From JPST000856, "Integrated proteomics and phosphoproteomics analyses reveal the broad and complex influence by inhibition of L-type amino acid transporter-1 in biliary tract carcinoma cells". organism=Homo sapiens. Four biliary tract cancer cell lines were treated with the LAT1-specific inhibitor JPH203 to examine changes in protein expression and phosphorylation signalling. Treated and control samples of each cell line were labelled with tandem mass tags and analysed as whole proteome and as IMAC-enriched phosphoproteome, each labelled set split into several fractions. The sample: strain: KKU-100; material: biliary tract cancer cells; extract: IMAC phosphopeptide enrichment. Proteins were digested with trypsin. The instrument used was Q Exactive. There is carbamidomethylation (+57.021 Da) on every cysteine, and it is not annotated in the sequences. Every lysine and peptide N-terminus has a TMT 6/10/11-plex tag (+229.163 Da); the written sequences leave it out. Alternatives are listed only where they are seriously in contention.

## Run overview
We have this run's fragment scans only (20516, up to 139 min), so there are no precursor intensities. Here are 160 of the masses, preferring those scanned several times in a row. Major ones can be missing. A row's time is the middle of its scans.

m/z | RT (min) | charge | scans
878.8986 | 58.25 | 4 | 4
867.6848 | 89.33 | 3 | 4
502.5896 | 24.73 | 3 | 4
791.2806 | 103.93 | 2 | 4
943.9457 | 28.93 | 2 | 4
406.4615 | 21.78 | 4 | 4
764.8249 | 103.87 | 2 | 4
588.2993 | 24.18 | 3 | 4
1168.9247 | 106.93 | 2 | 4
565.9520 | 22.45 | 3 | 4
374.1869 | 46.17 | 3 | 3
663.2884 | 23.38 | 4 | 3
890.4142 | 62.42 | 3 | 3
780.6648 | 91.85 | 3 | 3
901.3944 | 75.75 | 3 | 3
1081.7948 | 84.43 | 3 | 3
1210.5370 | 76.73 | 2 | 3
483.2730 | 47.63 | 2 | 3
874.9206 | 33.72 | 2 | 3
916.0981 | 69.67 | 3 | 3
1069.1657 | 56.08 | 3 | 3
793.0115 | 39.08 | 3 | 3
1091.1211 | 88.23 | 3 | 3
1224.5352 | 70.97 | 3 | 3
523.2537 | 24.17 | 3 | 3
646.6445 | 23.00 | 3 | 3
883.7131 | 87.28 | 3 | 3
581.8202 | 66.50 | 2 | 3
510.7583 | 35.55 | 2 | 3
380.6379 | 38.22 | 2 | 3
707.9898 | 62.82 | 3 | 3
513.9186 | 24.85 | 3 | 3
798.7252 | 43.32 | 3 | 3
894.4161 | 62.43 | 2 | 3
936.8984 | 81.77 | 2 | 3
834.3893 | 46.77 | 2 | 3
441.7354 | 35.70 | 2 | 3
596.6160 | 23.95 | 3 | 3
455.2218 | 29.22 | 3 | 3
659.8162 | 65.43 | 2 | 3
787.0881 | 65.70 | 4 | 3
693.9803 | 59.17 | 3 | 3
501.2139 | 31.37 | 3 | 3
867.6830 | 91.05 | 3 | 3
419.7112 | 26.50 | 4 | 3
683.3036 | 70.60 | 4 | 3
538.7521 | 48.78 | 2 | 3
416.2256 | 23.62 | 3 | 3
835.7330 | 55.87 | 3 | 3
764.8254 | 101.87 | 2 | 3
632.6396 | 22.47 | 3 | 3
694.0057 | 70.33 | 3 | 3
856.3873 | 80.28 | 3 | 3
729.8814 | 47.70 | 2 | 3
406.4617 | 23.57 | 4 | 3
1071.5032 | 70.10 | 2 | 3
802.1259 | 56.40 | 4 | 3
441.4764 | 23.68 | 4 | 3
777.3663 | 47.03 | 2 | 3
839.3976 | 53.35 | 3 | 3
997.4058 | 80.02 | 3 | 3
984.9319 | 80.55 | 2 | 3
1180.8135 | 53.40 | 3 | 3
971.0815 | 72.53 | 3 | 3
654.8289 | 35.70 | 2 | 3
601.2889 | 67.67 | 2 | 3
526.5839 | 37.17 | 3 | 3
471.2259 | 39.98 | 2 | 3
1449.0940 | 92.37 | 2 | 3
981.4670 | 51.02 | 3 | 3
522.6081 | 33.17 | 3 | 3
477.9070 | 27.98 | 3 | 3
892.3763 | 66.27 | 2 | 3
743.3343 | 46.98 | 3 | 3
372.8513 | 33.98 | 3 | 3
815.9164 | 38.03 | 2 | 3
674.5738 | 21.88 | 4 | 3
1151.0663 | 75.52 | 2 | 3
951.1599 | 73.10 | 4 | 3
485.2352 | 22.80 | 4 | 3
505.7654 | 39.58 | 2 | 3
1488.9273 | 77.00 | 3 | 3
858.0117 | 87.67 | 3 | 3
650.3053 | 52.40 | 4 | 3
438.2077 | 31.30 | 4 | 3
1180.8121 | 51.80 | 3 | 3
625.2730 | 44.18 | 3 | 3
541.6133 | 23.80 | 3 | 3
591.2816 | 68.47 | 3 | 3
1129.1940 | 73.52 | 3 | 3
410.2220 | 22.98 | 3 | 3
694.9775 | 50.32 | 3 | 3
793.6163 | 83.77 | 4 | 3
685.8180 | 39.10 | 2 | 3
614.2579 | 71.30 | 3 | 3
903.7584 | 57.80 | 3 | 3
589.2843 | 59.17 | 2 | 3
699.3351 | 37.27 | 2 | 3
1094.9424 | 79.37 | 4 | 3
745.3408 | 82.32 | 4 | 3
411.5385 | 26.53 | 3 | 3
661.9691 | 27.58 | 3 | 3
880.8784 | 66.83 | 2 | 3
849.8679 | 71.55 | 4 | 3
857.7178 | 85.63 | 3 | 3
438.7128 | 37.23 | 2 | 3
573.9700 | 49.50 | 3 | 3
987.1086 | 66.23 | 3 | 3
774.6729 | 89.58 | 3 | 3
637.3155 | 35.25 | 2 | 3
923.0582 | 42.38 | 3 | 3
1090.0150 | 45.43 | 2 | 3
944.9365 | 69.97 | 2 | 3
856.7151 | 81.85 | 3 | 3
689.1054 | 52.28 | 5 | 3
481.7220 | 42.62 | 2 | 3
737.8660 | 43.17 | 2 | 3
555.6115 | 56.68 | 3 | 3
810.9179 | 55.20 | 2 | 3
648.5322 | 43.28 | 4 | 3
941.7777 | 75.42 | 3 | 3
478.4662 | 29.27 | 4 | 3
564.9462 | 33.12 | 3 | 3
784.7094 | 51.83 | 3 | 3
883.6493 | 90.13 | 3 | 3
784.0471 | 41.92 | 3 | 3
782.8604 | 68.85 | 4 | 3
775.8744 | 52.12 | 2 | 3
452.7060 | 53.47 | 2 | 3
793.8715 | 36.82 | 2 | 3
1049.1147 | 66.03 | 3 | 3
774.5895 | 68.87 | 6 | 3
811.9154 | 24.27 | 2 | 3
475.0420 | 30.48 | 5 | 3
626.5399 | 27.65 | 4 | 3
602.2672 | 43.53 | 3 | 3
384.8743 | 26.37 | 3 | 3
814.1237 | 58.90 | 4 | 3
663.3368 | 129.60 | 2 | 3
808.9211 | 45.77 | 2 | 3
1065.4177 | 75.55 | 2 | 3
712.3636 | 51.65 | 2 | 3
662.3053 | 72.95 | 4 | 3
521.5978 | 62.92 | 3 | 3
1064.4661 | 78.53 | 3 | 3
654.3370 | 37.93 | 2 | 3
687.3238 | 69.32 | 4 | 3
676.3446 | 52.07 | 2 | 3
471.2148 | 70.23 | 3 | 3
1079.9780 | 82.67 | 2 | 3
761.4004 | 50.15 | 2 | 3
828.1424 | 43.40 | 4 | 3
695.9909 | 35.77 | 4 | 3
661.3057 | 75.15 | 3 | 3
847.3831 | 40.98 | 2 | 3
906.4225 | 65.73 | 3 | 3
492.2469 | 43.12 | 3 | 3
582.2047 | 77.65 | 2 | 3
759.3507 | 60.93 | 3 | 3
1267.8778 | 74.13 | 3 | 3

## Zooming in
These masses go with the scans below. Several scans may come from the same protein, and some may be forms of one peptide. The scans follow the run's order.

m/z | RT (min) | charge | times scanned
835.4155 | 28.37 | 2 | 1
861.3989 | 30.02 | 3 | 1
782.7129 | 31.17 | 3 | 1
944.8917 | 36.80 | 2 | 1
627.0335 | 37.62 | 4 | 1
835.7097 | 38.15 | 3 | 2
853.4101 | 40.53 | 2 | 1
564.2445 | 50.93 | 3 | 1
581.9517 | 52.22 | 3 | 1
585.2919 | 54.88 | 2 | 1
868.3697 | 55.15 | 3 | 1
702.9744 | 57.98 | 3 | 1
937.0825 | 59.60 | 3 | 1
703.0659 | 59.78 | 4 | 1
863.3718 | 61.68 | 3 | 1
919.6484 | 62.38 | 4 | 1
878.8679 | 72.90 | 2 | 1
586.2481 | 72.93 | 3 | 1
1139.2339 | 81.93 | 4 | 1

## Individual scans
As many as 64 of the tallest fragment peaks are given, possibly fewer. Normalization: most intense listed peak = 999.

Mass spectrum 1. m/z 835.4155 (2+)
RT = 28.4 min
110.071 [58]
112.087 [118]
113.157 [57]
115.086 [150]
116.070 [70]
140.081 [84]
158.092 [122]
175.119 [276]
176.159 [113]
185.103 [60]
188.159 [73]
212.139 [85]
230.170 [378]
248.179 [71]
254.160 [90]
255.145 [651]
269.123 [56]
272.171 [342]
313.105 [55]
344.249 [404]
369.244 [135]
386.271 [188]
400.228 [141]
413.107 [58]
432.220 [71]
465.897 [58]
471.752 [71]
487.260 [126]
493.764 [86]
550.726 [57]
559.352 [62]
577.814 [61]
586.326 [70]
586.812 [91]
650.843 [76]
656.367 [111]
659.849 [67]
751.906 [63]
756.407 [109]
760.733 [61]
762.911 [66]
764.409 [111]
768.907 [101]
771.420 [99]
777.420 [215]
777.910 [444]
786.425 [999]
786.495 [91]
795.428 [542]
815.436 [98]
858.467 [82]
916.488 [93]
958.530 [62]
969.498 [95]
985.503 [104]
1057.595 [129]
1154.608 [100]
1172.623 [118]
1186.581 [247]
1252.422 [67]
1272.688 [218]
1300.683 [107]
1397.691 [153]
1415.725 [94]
Interpretation: RSNS(+79.97)TTQVSQPR (high) / RS(+79.97)NSTTQVSQPR (very low) / RSNST(+79.97)TQVSQPR (very low)
From: Centrosomal protein of 131 kDa (CEP131, Q9UPN4)
Explained peaks (first sequence):
imm(R-NH3): 112.087
y1-NH3: 158.092
y1: 175.119
intact tag: 230.170
y2-H2O: 254.160
y2-NH3: 255.145
y2: 272.171
b1: 386.271
y3: 400.228
y4: 487.260
b7-H3PO4++: 493.764
a3: 559.352
y5: 586.326
b9-H3PO4++: 586.812
b10-H3PO4++: 650.843
b4-H3PO4: 656.367
p-H3PO4++: 786.425
y7: 815.436
b6-H3PO4: 858.467
y8: 916.488
y9-H3PO4: 985.503
b9-H3PO4: 1172.623
y11-H3PO4: 1186.581
b10-H3PO4: 1300.683

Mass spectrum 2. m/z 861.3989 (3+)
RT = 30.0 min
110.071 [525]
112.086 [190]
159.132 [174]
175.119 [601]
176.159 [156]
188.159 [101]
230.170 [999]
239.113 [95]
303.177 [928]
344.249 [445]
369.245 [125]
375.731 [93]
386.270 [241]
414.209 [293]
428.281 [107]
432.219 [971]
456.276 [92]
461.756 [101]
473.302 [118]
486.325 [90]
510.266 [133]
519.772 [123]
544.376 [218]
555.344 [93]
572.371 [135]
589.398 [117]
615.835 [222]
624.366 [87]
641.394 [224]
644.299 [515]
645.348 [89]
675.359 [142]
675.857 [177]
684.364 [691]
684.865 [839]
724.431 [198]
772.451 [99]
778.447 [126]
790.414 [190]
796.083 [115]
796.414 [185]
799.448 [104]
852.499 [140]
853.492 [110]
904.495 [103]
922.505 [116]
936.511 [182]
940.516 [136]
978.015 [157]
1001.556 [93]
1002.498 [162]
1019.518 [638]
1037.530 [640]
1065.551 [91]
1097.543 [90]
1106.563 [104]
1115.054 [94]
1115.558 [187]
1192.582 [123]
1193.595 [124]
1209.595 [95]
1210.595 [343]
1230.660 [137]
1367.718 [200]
Interpretation: RSVS(+79.97)HGS(+79.97)N(+0.98)HTQKPDEQR (moderate) / RSVS(+79.97)HGS(+79.97)NHTQKPDEQR picked at isotope +1 (very low)
From: Protein PRRC2C (PRRC2C, Q9Y520)
Explained peaks (first sequence):
imm(H): 110.071
imm(R-NH3): 112.086
y1: 175.119
intact tag: 230.170
int. HT: 239.113
y2: 303.177
b1: 386.270
y3-H2O: 414.209
y3: 432.219
b2-NH3: 456.276
b2: 473.302
int. QK: 486.325
a3: 544.376
b3-NH3: 555.344
b3: 572.371
y8++: 615.835
b4-H3PO4: 641.394
y5: 644.299
y9-H2O++: 675.359
y9-NH3++: 675.857
y9++: 684.364
y9++ 13C: 684.865
int. HTQK: 724.431
b5-H3PO4: 778.447
y6: 1001.556
y8: 1230.660
y9: 1367.718

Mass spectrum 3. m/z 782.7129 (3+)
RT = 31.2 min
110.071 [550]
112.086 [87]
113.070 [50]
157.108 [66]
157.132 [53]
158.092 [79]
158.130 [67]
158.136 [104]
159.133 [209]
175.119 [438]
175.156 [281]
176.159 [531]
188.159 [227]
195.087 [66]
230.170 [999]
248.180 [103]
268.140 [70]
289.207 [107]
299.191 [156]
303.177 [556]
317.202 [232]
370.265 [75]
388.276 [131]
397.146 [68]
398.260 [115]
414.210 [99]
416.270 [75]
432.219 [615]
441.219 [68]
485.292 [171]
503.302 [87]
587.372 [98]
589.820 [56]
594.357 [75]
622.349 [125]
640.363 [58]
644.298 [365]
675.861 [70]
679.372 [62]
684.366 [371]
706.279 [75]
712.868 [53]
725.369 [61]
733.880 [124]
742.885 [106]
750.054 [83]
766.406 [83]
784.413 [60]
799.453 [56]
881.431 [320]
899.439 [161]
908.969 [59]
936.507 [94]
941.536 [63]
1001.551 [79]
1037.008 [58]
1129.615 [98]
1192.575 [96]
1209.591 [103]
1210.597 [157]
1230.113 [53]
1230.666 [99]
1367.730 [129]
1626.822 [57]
Interpretation: SVSHGS(+79.97)N(+0.98)HTQKPDEQR (high)
From: Protein PRRC2C (PRRC2C, Q9Y520)
Explained peaks:
imm(H): 110.071
imm(R-NH3): 112.086
y1-H2O: 157.108
y1-NH3: 158.092
y1: 175.119
int. HG: 195.087
intact tag: 230.170
a1: 289.207
y2: 303.177
b1: 317.202
a2: 388.276
b2-H2O: 398.260
y3-H2O: 414.210
b2: 416.270
y3: 432.219
b7-H3PO4++: 441.219
b3-H2O: 485.292
b3: 503.302
int. TQK: 587.372
b4-H2O: 622.349
b4: 640.363
y5: 644.298
b5-H2O: 679.372
y9++: 684.366
p-H3PO4+++: 750.054
b6-H3PO4: 766.406
b7-H3PO4: 881.431
b13-H3PO4++: 908.969
y6: 1001.551
y7: 1129.615
y8: 1230.666
y9: 1367.730

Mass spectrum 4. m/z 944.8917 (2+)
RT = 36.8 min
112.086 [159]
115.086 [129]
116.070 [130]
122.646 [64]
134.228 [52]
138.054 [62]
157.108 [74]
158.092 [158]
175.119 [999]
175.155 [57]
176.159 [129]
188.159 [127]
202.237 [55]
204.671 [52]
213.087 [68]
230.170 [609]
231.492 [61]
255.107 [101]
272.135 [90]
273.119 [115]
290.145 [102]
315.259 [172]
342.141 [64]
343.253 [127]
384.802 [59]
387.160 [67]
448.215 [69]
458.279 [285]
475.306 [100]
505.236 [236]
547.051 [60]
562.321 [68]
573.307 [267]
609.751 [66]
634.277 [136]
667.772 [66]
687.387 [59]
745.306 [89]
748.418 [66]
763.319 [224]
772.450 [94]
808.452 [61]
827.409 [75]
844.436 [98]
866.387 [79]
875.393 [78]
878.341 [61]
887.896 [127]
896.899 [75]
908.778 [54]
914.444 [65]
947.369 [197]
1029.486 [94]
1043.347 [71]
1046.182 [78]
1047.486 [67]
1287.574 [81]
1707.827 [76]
Interpretation: IDDRDS(+79.97)DEEGASDR (very high)
From: ATP-dependent RNA helicase DDX54 (DDX54, Q8TDD1)
Explained peaks:
imm(R-NH3): 112.086
y1-H2O: 157.108
y1-NH3: 158.092
y1: 175.119
intact tag: 230.170
y2-H2O: 272.135
y2-NH3: 273.119
y2: 290.145
a1: 315.259
b1: 343.253
int. DDR: 387.160
y4: 448.215
b2: 458.279
y5: 505.236
b3: 573.307
y11-H3PO4++: 609.751
y6: 634.277
y7-H2O: 745.306
y7: 763.319
b5-NH3: 827.409
b5: 844.436
y8: 878.341
y9-H3PO4: 947.369

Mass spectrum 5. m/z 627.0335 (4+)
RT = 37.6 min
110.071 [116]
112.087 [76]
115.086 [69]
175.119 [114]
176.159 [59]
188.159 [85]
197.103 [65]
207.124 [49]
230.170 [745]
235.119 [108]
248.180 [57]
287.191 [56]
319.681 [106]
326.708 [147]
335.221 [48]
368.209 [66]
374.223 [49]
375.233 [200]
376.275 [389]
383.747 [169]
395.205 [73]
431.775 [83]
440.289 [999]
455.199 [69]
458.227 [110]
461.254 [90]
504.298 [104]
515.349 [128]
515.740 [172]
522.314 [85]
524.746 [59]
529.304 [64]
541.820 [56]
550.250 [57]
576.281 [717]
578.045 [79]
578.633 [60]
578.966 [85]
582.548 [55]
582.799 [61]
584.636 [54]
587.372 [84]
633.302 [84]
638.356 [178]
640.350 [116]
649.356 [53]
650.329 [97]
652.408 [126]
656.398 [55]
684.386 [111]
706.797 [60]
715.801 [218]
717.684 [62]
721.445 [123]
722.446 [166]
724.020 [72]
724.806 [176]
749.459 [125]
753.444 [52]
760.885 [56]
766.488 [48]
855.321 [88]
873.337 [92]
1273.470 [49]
Interpretation: GSSDGRGS(+79.97)DSES(+79.97)DLPHRK (low) / GSSDGRGS(+79.97)DS(+79.97)ESDLPHRK (low)
From: LIM and calponin homology domains-containing protein 1 (LIMCH1, Q9UPQ0)
Explained peaks (first sequence):
imm(H): 110.071
imm(R-NH3): 112.087
int. PH-CO: 207.124
intact tag: 230.170
int. PH: 235.119
b1: 287.191
y3-NH3++: 326.708
y3++: 335.221
b2: 374.223
y4-NH3++: 375.233
y1: 376.275
y4++: 383.747
b6++: 395.205
y5-NH3++: 431.775
y5++: 440.289
b8-H3PO4++: 458.227
b3: 461.254
y2-NH3: 515.349
b9-H3PO4++: 515.740
b4: 576.281
b5: 633.302
y9-H3PO4++: 640.350
y3-NH3: 652.408
y4-NH3: 749.459
y4: 766.488

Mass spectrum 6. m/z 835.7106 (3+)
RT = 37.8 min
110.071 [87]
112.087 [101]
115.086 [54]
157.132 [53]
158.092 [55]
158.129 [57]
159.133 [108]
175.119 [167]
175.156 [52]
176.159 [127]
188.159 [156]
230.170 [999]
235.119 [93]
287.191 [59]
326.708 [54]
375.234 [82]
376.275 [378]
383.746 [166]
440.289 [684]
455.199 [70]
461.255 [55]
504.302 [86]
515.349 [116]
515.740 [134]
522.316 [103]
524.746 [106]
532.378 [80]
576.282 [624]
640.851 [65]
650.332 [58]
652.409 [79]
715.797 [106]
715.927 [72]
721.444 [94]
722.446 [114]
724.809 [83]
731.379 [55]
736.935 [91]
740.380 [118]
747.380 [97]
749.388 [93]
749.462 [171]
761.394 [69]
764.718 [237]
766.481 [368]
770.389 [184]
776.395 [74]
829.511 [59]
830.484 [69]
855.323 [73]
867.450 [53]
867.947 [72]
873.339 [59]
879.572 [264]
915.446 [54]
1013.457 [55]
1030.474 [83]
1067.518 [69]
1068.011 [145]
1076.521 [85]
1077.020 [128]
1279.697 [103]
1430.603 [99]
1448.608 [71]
Interpretation: GSSDGRGS(+79.97)DS(+79.97)ESDLPHRK (low) / GSSDGRGS(+79.97)DSES(+79.97)DLPHRK (very low)
From: LIM and calponin homology domains-containing protein 1 (LIMCH1, Q9UPQ0)
Explained peaks (first sequence):
imm(H): 110.071
imm(R-NH3): 112.087
intact tag: 230.170
int. PH: 235.119
b1: 287.191
y3-NH3++: 326.708
y4-NH3++: 375.234
y1: 376.275
y4++: 383.746
y5++: 440.289
b3: 461.255
int. LPHR: 504.302
y2-NH3: 515.349
b9-H3PO4++: 515.740
y2: 532.378
b4: 576.282
y3-NH3: 652.409
y4-NH3: 749.462
y4: 766.481
y5: 879.572
b8-H3PO4: 915.446
b9-H3PO4: 1030.474
y9-H3PO4: 1279.697

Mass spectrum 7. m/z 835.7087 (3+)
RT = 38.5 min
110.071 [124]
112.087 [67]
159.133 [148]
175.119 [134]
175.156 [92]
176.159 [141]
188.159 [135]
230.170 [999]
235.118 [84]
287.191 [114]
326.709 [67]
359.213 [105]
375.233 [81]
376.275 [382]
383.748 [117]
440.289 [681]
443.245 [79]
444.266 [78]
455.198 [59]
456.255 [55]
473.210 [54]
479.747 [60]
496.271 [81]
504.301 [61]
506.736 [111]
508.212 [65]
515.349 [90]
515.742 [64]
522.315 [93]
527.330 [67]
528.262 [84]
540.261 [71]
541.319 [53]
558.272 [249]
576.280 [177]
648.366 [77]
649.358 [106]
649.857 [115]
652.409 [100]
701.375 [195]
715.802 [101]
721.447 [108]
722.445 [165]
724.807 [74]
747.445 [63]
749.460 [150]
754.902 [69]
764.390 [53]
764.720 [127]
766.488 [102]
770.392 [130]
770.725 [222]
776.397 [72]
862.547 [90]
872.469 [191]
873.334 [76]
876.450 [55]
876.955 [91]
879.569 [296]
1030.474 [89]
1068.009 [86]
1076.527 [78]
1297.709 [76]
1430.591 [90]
Interpretation: GSSDGRGS(+79.97)DS(+79.97)ESDLPHRK (very low) / GSS(+79.97)DGRGS(+79.97)DSESDLPHRK (very low) / GSS(+79.97)DGRGSDS(+79.97)ESDLPHRK (very low) / GS(+79.97)SDGRGS(+79.97)DSESDLPHRK (very low)
From: LIM and calponin homology domains-containing protein 1 (LIMCH1, Q9UPQ0), if the peptide is right
Explained peaks (first sequence):
imm(H): 110.071
imm(R-NH3): 112.087
intact tag: 230.170
b1: 287.191
y3-NH3++: 326.709
y4-NH3++: 375.233
y1: 376.275
y4++: 383.748
y5++: 440.289
b3-H2O: 443.245
int. LPHR: 504.301
y2-NH3: 515.349
b9-H3PO4++: 515.742
y7++: 541.319
b4-H2O: 558.272
b4: 576.280
y3-NH3: 652.409
y4-NH3: 749.460
y4: 766.488
y5-NH3: 862.547
y5: 879.569
b9-H3PO4: 1030.474

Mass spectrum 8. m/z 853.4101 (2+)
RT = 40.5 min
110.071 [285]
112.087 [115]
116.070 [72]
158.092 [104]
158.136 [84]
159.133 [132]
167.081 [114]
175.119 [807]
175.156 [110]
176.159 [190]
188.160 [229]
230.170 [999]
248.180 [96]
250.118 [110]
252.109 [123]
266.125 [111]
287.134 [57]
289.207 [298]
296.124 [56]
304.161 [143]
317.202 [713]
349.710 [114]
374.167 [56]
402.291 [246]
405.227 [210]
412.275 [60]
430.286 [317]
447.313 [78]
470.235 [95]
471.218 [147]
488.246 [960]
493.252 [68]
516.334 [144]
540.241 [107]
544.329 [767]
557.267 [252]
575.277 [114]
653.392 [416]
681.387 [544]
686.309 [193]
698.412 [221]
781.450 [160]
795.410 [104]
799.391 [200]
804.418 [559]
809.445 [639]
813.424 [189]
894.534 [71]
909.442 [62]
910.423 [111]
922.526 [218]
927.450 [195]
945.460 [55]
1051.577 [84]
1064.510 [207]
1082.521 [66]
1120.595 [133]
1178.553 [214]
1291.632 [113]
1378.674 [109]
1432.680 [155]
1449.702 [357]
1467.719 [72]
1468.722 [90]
Interpretation: SINHQIES(+79.97)PSER (very high)
From: LIM and calponin homology domains-containing protein 1 (LIMCH1, Q9UPQ0)
Explained peaks:
imm(H): 110.071
imm(R-NH3): 112.087
y1-NH3: 158.092
y1: 175.119
intact tag: 230.170
int. NH: 252.109
int. HQ: 266.125
y2-NH3: 287.134
a1: 289.207
y2: 304.161
b1: 317.202
y3-NH3: 374.167
a2: 402.291
b2-H2O: 412.275
b2: 430.286
y4-H2O: 470.235
y4-NH3: 471.218
y4: 488.246
int. INHQ: 493.252
a3: 516.334
b3: 544.329
y5-H3PO4: 557.267
a4: 653.392
b4: 681.387
y6-H3PO4: 686.309
a5: 781.450
y7-H3PO4: 799.391
p-H3PO4++: 804.418
b5: 809.445
a6: 894.534
b6: 922.526
y8-H3PO4: 927.450
b7: 1051.577
y9-H3PO4: 1064.510
b8-H3PO4: 1120.595
y10-H3PO4: 1178.553
y11-H3PO4: 1291.632

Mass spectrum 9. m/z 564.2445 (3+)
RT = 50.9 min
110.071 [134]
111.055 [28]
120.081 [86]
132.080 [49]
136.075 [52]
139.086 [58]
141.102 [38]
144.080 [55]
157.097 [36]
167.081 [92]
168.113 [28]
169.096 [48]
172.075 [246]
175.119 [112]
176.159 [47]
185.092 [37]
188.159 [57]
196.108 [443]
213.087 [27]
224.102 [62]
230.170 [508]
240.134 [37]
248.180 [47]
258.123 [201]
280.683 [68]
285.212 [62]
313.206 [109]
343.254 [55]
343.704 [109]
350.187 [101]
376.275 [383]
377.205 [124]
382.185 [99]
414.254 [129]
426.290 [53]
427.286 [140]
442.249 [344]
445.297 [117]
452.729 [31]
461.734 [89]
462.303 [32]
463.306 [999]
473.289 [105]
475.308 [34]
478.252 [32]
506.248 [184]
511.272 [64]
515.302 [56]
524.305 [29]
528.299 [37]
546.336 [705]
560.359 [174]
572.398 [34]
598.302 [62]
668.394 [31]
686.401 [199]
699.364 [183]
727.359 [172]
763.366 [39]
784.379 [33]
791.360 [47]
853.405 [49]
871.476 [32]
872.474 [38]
Interpretation: M(+15.99)ES(+79.97)SFGS(+79.97)PSK (low) / M(+15.99)ESS(+79.97)FGS(+79.97)PSK (very low)
From: Activating transcription factor 7-interacting protein 1 (ATF7IP, Q6VMQ6)
Explained peaks (first sequence):
imm(F): 120.081
intact tag: 230.170
y3++: 280.683
y5-H3PO4++: 343.704
y1: 376.275
b1: 377.205
b2-CH4SO: 442.249
y2-H2O: 445.297
y2: 463.306
a2: 478.252
b2: 506.248
y3: 560.359
y5-H3PO4: 686.401
y4: 727.359
y5: 784.379

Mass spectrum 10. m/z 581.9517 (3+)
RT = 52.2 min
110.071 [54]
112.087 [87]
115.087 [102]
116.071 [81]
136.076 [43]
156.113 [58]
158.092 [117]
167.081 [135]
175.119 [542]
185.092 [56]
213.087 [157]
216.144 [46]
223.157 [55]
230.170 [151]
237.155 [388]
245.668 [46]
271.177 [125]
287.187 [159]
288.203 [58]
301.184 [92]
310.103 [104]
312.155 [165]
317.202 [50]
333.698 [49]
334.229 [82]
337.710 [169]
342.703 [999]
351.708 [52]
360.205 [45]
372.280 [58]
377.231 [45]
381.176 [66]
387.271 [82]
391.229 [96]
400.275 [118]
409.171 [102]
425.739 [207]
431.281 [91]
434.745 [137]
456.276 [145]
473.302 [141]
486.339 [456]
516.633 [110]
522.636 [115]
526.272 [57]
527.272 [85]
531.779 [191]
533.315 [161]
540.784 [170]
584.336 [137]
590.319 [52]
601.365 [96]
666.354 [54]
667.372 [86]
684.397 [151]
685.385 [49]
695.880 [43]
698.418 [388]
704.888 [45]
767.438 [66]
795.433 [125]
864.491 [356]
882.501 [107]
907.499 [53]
Interpretation: SRQT(+79.97)PS(+79.97)PDVVLR (very high)
From: LIM and calponin homology domains-containing protein 1 (LIMCH1, Q9UPQ0)
Explained peaks:
imm(R-NH3): 112.087
y1-NH3: 158.092
y1: 175.119
int. PD-CO: 185.092
int. PD: 213.087
intact tag: 230.170
b2++: 237.155
y2-NH3: 271.177
y2: 288.203
b3++: 301.184
int. PDV: 312.155
b1: 317.202
b4-H3PO4++: 342.703
y3: 387.271
b5-H3PO4++: 391.229
b2-NH3: 456.276
b2: 473.302
y4: 486.339
b3-NH3: 584.336
b3: 601.365
b4-H3PO4: 684.397
y6: 698.418
y7-H3PO4: 767.438
y8-H3PO4: 864.491

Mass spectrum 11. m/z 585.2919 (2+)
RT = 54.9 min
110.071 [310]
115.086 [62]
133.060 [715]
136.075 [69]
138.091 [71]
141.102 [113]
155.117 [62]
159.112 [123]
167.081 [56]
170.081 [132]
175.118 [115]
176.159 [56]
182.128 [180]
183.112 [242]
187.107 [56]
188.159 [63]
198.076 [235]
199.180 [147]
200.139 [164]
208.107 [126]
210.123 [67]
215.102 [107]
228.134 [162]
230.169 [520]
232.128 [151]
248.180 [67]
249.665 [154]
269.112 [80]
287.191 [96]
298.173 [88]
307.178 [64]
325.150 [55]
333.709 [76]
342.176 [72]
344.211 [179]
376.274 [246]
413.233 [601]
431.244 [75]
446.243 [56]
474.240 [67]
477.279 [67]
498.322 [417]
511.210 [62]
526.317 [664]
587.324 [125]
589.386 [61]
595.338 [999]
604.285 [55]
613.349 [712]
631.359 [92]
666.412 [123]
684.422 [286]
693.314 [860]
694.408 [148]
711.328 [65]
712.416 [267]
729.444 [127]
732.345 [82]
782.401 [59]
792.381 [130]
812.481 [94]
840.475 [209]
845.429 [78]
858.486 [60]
Interpretation: GGS(+79.97)ISVQVN (very high)
From: Nucleolar and coiled-body phosphoprotein 1 (NOLC1, Q14978)
Explained peaks:
y1: 133.060
int. SV-CO: 159.112
int. SV: 187.107
int. VQ-CO: 200.139
y2-NH3: 215.102
int. VQ: 228.134
intact tag: 230.169
y2: 232.128
b1: 287.191
y3-H2O: 342.176
b2: 344.211
b3-H3PO4: 413.233
b3: 511.210
b4-H3PO4: 526.317
b5-H3PO4: 613.349
b5-H2O: 693.314
b5: 711.328
b6-H3PO4: 712.416
b6-H2O: 792.381
b7-H3PO4: 840.475

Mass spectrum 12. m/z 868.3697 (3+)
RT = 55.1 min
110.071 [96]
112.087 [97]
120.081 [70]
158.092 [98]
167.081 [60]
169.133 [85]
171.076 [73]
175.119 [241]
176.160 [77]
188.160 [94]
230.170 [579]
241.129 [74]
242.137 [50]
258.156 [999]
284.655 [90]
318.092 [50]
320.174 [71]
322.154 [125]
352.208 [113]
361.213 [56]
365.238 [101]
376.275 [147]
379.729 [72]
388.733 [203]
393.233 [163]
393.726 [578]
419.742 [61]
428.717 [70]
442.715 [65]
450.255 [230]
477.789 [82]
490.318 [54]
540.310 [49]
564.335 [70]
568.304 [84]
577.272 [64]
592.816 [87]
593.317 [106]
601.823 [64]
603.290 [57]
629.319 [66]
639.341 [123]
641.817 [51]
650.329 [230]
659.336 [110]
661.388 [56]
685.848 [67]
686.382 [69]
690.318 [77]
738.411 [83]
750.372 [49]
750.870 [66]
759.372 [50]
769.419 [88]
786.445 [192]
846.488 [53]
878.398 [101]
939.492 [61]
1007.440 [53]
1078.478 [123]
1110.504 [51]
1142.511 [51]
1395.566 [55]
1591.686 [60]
Interpretation: YGPRT(+79.97)PVSDDAESTSM(+15.99)FDM(+15.99)R (very high)
From: LIM and calponin homology domains-containing protein 1 (LIMCH1, Q9UPQ0)
Explained peaks:
imm(R-NH3): 112.087
imm(F): 120.081
y1-NH3: 158.092
y1: 175.119
intact tag: 230.170
y2-CH4SO: 258.156
int. SDD: 318.092
y2: 322.154
b4++: 352.208
a1: 365.238
b1: 393.233
b5-H3PO4++: 393.726
b5++: 442.715
b2: 450.255
b9-H3PO4++: 592.816
b9-H3PO4++ 13C: 593.317
b10-H3PO4++: 650.329
b11-H3PO4++: 685.848
b4-NH3: 686.382
b10-H2O++: 690.318
b12-H3PO4++: 750.372
b12-H3PO4++ 13C: 750.870
b5-H3PO4: 786.445

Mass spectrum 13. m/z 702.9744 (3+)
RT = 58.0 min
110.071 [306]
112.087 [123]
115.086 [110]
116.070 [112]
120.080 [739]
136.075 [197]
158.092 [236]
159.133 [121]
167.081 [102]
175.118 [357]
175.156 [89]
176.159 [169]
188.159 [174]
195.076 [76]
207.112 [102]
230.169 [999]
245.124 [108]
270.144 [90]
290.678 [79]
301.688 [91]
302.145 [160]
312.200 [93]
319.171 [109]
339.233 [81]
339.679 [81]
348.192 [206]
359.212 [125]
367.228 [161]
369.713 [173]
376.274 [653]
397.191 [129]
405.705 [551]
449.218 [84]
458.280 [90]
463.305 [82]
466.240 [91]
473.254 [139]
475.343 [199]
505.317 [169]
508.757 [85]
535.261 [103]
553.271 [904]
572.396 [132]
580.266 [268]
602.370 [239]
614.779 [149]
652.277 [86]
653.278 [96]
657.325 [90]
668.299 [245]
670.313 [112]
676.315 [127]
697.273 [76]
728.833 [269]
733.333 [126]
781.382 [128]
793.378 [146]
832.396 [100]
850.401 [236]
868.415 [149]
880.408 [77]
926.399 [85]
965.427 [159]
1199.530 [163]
Interpretation: HGRDDSFDS(+79.97)LDSFGSR (very high)
From: LIM and calponin homology domains-containing protein 1 (LIMCH1, Q9UPQ0)
Explained peaks:
imm(H): 110.071
imm(R-NH3): 112.087
imm(F): 120.080
y1-NH3: 158.092
y1: 175.118
intact tag: 230.169
y2-NH3: 245.124
b3++: 290.678
y3-NH3: 302.145
y3: 319.171
a1: 339.233
b4-NH3++: 339.679
b4++: 348.192
b1: 367.228
b5-NH3++: 397.191
b5++: 405.705
b6++: 449.218
y4: 466.240
y5-H2O: 535.261
y5: 553.271
b8++: 580.266
b9-H3PO4++: 614.779
y6: 668.299
p-H3PO4+++: 670.313
b11-H3PO4++: 728.833
y7: 781.382
b5-NH3: 793.378
y8-H3PO4: 850.401
b6-NH3: 880.408
y9-H3PO4: 965.427
y11-H3PO4: 1199.530

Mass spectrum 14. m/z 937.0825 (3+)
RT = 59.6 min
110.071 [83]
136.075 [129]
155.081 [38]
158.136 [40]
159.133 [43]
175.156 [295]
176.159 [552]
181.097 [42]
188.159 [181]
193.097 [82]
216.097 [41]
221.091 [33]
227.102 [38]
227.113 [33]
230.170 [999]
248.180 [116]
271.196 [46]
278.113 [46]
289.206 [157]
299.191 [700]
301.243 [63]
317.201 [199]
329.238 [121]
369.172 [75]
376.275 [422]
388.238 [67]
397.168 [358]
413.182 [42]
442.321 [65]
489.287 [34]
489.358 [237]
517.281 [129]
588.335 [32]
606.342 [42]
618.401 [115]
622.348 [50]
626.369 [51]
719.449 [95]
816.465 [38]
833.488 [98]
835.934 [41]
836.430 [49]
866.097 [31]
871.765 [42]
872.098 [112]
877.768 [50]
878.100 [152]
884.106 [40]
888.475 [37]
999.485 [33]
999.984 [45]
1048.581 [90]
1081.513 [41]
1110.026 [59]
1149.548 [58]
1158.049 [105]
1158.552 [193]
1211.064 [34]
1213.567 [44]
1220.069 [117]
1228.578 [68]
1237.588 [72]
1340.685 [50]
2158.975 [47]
Interpretation: S(+79.97)PGYES(+79.97)ESSRYESQNTELK (moderate) / S(+79.97)PGY(+79.97)ESESSRYESQNTELK (very low) / S(+79.97)PGYESES(+79.97)SRYESQNTELK (very low)
From: Zinc finger protein 768 (ZNF768, Q9H5H4)
Explained peaks (first sequence):
imm(Y): 136.075
intact tag: 230.170
a1: 369.172
y1: 376.275
b1: 397.168
y2: 489.358
y3: 618.401
y4: 719.449
y5-NH3: 816.465
y5: 833.488
y12++: 835.934
y12++ 13C: 836.430
y15-H3PO4++: 999.485
y15-H3PO4++ 13C: 999.984
y7: 1048.581
y18-H3PO4++: 1158.049
y18-H3PO4++ 13C: 1158.552
y9: 1340.685

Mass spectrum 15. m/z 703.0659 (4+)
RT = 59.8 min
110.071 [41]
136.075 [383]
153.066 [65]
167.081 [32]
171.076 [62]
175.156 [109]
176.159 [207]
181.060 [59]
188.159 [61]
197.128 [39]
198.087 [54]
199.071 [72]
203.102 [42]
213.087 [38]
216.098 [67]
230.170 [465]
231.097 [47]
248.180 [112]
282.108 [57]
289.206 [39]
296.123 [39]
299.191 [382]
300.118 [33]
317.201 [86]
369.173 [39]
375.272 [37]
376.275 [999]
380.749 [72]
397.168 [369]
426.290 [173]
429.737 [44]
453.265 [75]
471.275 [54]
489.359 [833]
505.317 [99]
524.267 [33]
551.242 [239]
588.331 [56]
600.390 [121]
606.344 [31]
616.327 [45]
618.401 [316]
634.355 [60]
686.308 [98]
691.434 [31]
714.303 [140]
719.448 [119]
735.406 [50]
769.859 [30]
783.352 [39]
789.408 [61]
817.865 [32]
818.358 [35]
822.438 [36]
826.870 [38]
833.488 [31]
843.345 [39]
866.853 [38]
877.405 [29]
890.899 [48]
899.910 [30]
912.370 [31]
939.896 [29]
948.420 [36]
Interpretation: S(+79.97)PGYES(+79.97)ESSRYESQNTELK (low) / S(+79.97)PGYESES(+79.97)SRYESQNTELK (very low) / S(+79.97)PGYESESS(+79.97)RYESQNTELK (very low) / S(+79.97)PGYESESSRYES(+79.97)QNTELK (very low)
From: Zinc finger protein 768 (ZNF768, Q9H5H4)
Explained peaks (first sequence):
imm(Y): 136.075
int. SQ-H2O: 198.087
int. TE-CO: 203.102
int. TE-H2O: 213.087
int. SQ: 216.098
intact tag: 230.170
int. TE: 231.097
a1: 369.173
y1: 376.275
b1: 397.168
b3-H3PO4: 453.265
y2: 489.359
b3: 551.242
y3-H2O: 600.390
b4-H3PO4: 616.327
y3: 618.401
a4: 686.308
b4: 714.303
y4: 719.448
y5: 833.488
b5: 843.345
b6-H3PO4: 912.370
b14-H3PO4++: 939.896

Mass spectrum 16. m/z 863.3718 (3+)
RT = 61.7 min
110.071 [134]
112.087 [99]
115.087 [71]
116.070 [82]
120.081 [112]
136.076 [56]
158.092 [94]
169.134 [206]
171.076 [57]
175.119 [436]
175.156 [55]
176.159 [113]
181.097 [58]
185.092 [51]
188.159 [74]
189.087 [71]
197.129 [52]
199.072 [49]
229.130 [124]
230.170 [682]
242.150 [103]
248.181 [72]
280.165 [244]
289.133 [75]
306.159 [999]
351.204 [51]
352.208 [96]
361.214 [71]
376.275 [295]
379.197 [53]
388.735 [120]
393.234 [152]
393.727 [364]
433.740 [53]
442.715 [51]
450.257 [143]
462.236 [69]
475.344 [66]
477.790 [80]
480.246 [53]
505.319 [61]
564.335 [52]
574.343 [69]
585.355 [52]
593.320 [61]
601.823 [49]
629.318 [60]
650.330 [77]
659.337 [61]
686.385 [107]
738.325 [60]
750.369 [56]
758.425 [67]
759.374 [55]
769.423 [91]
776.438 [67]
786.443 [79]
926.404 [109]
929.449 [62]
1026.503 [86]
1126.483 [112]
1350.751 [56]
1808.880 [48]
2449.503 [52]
Interpretation: YGPRT(+79.97)PVSDDAESTSM(+15.99)FDMR picked at isotope +1 (moderate)
From: LIM and calponin homology domains-containing protein 1 (LIMCH1, Q9UPQ0), if the peptide is right
Explained peaks:
imm(R-NH3): 112.087
imm(F): 120.081
imm(Y): 136.076
y1-NH3: 158.092
y1: 175.119
intact tag: 230.170
y2-NH3: 289.133
y2: 306.159
b4++: 352.208
b1: 393.234
b5-H3PO4++: 393.727
b5++: 442.715
b2: 450.257
b10-H3PO4++: 650.330
b4-NH3: 686.385
y6-CH4SO: 738.325
b12-H3PO4++: 750.369
b5-H3PO4: 786.443
y8-CH4SO: 926.404
y10-CH4SO: 1126.483

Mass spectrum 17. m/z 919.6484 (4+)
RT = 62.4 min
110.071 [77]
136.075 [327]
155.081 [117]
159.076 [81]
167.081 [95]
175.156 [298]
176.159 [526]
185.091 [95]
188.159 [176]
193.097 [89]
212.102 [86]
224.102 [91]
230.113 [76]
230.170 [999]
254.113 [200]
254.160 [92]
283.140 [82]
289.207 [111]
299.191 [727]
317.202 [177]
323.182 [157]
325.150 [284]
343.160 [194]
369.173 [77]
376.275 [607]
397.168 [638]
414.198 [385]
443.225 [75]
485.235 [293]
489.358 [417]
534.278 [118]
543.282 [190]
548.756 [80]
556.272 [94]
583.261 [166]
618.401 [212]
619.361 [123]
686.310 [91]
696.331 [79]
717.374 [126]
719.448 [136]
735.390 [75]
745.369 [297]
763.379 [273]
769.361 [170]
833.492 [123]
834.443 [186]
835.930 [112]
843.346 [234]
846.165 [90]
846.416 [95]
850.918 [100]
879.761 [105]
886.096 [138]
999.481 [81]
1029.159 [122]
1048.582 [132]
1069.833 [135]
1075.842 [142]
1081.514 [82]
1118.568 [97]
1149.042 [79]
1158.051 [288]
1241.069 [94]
Interpretation: S(+79.97)PGYEPRS(+79.97)PGYES(+79.97)ESSRYESQNTELK (low) / S(+79.97)PGYEPRS(+79.97)PGYESES(+79.97)SRYESQNTELK (very low) / S(+79.97)PGYEPRS(+79.97)PGYESESS(+79.97)RYESQNTELK (very low) / S(+79.97)PGYEPRS(+79.97)PGY(+79.97)ESESSRYESQNTELK (very low)
From: Zinc finger protein 768 (ZNF768, Q9H5H4), if the peptide is right
Explained peaks (first sequence):
imm(Y): 136.075
intact tag: 230.170
a1: 369.173
y1: 376.275
b1: 397.168
y2: 489.358
b7++: 548.756
b8-H3PO4++: 583.261
y3: 618.401
y4: 719.448
b5-H3PO4: 745.369
y5: 833.492
y12++: 835.930
b5: 843.346
y15-H3PO4++: 999.481
y7: 1048.582
y18-H3PO4++: 1158.051

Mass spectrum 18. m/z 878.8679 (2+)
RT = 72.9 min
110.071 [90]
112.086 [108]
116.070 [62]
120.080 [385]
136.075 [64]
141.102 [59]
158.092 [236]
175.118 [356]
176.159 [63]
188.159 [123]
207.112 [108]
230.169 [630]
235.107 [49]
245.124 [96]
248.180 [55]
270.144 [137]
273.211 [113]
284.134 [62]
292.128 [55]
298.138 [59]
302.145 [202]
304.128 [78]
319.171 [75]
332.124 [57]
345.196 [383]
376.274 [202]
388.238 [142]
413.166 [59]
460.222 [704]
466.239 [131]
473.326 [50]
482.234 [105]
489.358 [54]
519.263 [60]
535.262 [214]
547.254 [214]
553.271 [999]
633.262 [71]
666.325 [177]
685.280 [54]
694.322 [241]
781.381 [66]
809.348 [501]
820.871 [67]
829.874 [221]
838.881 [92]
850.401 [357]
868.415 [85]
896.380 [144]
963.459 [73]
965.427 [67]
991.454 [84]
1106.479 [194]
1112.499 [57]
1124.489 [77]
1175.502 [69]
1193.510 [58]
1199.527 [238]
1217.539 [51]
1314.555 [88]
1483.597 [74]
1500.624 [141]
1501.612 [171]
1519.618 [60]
Compared with scan 13, the neutral mass is about 350.18 Da lighter. Recurring here: that scan's y1, y3 and y4.
Interpretation: DDSFDSLDS(+79.97)FGSR (low) / DDSFDS(+79.97)LDSFGSR (low)
From: LIM and calponin homology domains-containing protein 1 (LIMCH1, Q9UPQ0)
Explained peaks (first sequence):
imm(R-NH3): 112.086
imm(F): 120.080
y1-NH3: 158.092
y1: 175.118
int. SF-CO: 207.112
intact tag: 230.169
int. SF: 235.107
y2-NH3: 245.124
int. FGS: 292.128
y3-NH3: 302.145
y3: 319.171
b1: 345.196
b2: 460.222
y4: 466.239
a3: 519.263
y5-H3PO4: 535.262
b3: 547.254
a4: 666.325
b4: 694.322
b5: 809.348
p-H3PO4++: 829.874
y8-H3PO4: 850.401
b6: 896.380
y9-H3PO4: 965.427
b7-H2O: 991.454
b8-H2O: 1106.479
y10-H3PO4: 1112.499
b8: 1124.489
b9-H3PO4: 1193.510
y11-H3PO4: 1199.527
y12-H3PO4: 1314.555

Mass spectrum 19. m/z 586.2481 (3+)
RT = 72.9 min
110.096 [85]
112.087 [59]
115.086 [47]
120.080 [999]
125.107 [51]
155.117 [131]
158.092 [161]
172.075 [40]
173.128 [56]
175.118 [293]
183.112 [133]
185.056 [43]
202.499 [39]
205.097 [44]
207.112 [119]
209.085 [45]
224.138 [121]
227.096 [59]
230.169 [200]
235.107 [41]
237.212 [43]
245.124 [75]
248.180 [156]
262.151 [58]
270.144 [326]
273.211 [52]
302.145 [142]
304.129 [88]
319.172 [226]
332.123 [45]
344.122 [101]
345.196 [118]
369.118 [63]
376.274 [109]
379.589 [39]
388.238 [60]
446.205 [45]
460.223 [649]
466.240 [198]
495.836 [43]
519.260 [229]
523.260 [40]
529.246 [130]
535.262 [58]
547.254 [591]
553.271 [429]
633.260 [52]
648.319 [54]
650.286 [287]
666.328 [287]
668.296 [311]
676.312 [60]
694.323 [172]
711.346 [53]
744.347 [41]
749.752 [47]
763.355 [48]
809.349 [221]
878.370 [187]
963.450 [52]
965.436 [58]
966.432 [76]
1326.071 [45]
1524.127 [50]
Compared with scan 13, the neutral mass is about 350.18 Da lighter. The peaks in common include that scan's y1, y3, y4, y5 and y6.
Interpretation: DDSFDS(+79.97)LDSFGSR (very high)
From: LIM and calponin homology domains-containing protein 1 (LIMCH1, Q9UPQ0)
Explained peaks:
imm(R-NH3): 112.087
imm(F): 120.080
y1-NH3: 158.092
y1: 175.118
int. FG: 205.097
int. SF-CO: 207.112
intact tag: 230.169
int. SF: 235.107
y2-NH3: 245.124
y2: 262.151
y3-NH3: 302.145
y3: 319.172
b1: 345.196
b2: 460.223
y4: 466.240
a3: 519.260
b3-H2O: 529.246
y5-H2O: 535.262
b3: 547.254
y5: 553.271
y6-H2O: 650.286
a4: 666.328
y6: 668.296
b4-H2O: 676.312
b4: 694.323
b5: 809.349
b6-H3PO4: 878.370
y9-H3PO4: 965.436

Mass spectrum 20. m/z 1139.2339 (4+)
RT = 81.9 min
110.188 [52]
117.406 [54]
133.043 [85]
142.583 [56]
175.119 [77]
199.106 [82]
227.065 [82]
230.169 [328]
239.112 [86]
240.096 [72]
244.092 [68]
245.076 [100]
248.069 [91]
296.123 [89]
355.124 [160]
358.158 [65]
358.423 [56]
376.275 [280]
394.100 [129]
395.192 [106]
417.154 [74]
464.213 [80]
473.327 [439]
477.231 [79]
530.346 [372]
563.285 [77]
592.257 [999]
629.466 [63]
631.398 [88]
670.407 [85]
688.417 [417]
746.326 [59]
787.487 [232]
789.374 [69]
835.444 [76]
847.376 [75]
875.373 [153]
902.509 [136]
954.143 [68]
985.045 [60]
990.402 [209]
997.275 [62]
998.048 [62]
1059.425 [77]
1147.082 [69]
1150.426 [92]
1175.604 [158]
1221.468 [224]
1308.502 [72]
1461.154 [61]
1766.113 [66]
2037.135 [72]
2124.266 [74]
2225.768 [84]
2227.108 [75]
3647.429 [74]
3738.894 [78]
Interpretation: SCDPGEDCASCQQDEIDVVPES(+79.97)PLS(+79.97)DVGSEDVGTGPK (high)
From: Poly(ADP-ribose) glycohydrolase (PARG, Q86W56)
Explained peaks:
imm(C(cam)): 133.043
int. ED-H2O: 227.065
intact tag: 230.169
int. QD: 244.092
int. ED: 245.076
int. SC: 248.069
int. DEI: 358.158
y1: 376.275
int. PES(+79.97): 394.100
int. CQQ: 417.154
y2: 473.327
b2: 477.231
y3: 530.346
b3: 592.257
y4: 631.398
y5-H2O: 670.407
y5: 688.417
b5: 746.326
y6: 787.487
a6: 847.376
b6: 875.373
y7: 902.509
b7: 990.402
b8: 1150.426
y10: 1175.604
b9: 1221.468
b10: 1308.502

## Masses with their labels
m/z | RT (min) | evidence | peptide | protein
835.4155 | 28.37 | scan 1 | RSNS(+79.97)TTQVSQPR (site uncertain) | CEP131
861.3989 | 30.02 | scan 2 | RSVS(+79.97)HGS(+79.97)N(+0.98)HTQKPDEQR (uncertain) | PRRC2C
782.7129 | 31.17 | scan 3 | SVSHGS(+79.97)N(+0.98)HTQKPDEQR | PRRC2C
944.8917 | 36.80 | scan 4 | IDDRDS(+79.97)DEEGASDR | DDX54
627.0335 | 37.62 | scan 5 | GSSDGRGS(+79.97)DSES(+79.97)DLPHRK (site uncertain) | LIMCH1
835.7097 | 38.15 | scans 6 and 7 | GSSDGRGS(+79.97)DS(+79.97)ESDLPHRK (site uncertain) | LIMCH1
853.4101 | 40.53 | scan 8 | SINHQIES(+79.97)PSER | LIMCH1
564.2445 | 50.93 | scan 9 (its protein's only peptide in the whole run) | M(+15.99)ES(+79.97)SFGS(+79.97)PSK (site uncertain) | ATF7IP (rests on one peptide)
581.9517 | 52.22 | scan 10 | SRQT(+79.97)PS(+79.97)PDVVLR | LIMCH1
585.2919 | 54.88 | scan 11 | GGS(+79.97)ISVQVN | NOLC1
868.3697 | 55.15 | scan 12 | YGPRT(+79.97)PVSDDAESTSM(+15.99)FDM(+15.99)R | LIMCH1
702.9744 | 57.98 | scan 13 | HGRDDSFDS(+79.97)LDSFGSR | LIMCH1
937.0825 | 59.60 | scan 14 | S(+79.97)PGYES(+79.97)ESSRYESQNTELK (site uncertain) | ZNF768
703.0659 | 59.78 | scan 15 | S(+79.97)PGYES(+79.97)ESSRYESQNTELK (site uncertain) | ZNF768
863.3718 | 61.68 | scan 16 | YGPRT(+79.97)PVSDDAESTSM(+15.99)FDMR picked at isotope +1 (uncertain) | LIMCH1, if the peptide is right
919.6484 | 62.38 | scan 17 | S(+79.97)PGYEPRS(+79.97)PGYES(+79.97)ESSRYESQNTELK (uncertain) | ZNF768, if the peptide is right
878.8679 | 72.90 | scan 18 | DDSFDSLDS(+79.97)FGSR (site uncertain) | LIMCH1
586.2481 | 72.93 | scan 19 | DDSFDS(+79.97)LDSFGSR | LIMCH1
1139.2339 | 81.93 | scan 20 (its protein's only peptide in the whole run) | SCDPGEDCASCQQDEIDVVPES(+79.97)PLS(+79.97)DVGSEDVGTGPK | PARG (rests on one peptide)

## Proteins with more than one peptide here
- Scans 2 and 3: 2 peptides of Protein PRRC2C (PRRC2C, Q9Y520). These scans cover residues 923-939 of its 2896 residues.
- Scans 5, 6, 8, 10, 12, 13, 18 and 19: 6 peptides of LIM and calponin homology domains-containing protein 1 (LIMCH1, Q9UPQ0). These scans cover residues 196-241, 313-332 and 966-977 of its 1083 residues. Scans 7 and 16 may belong here too.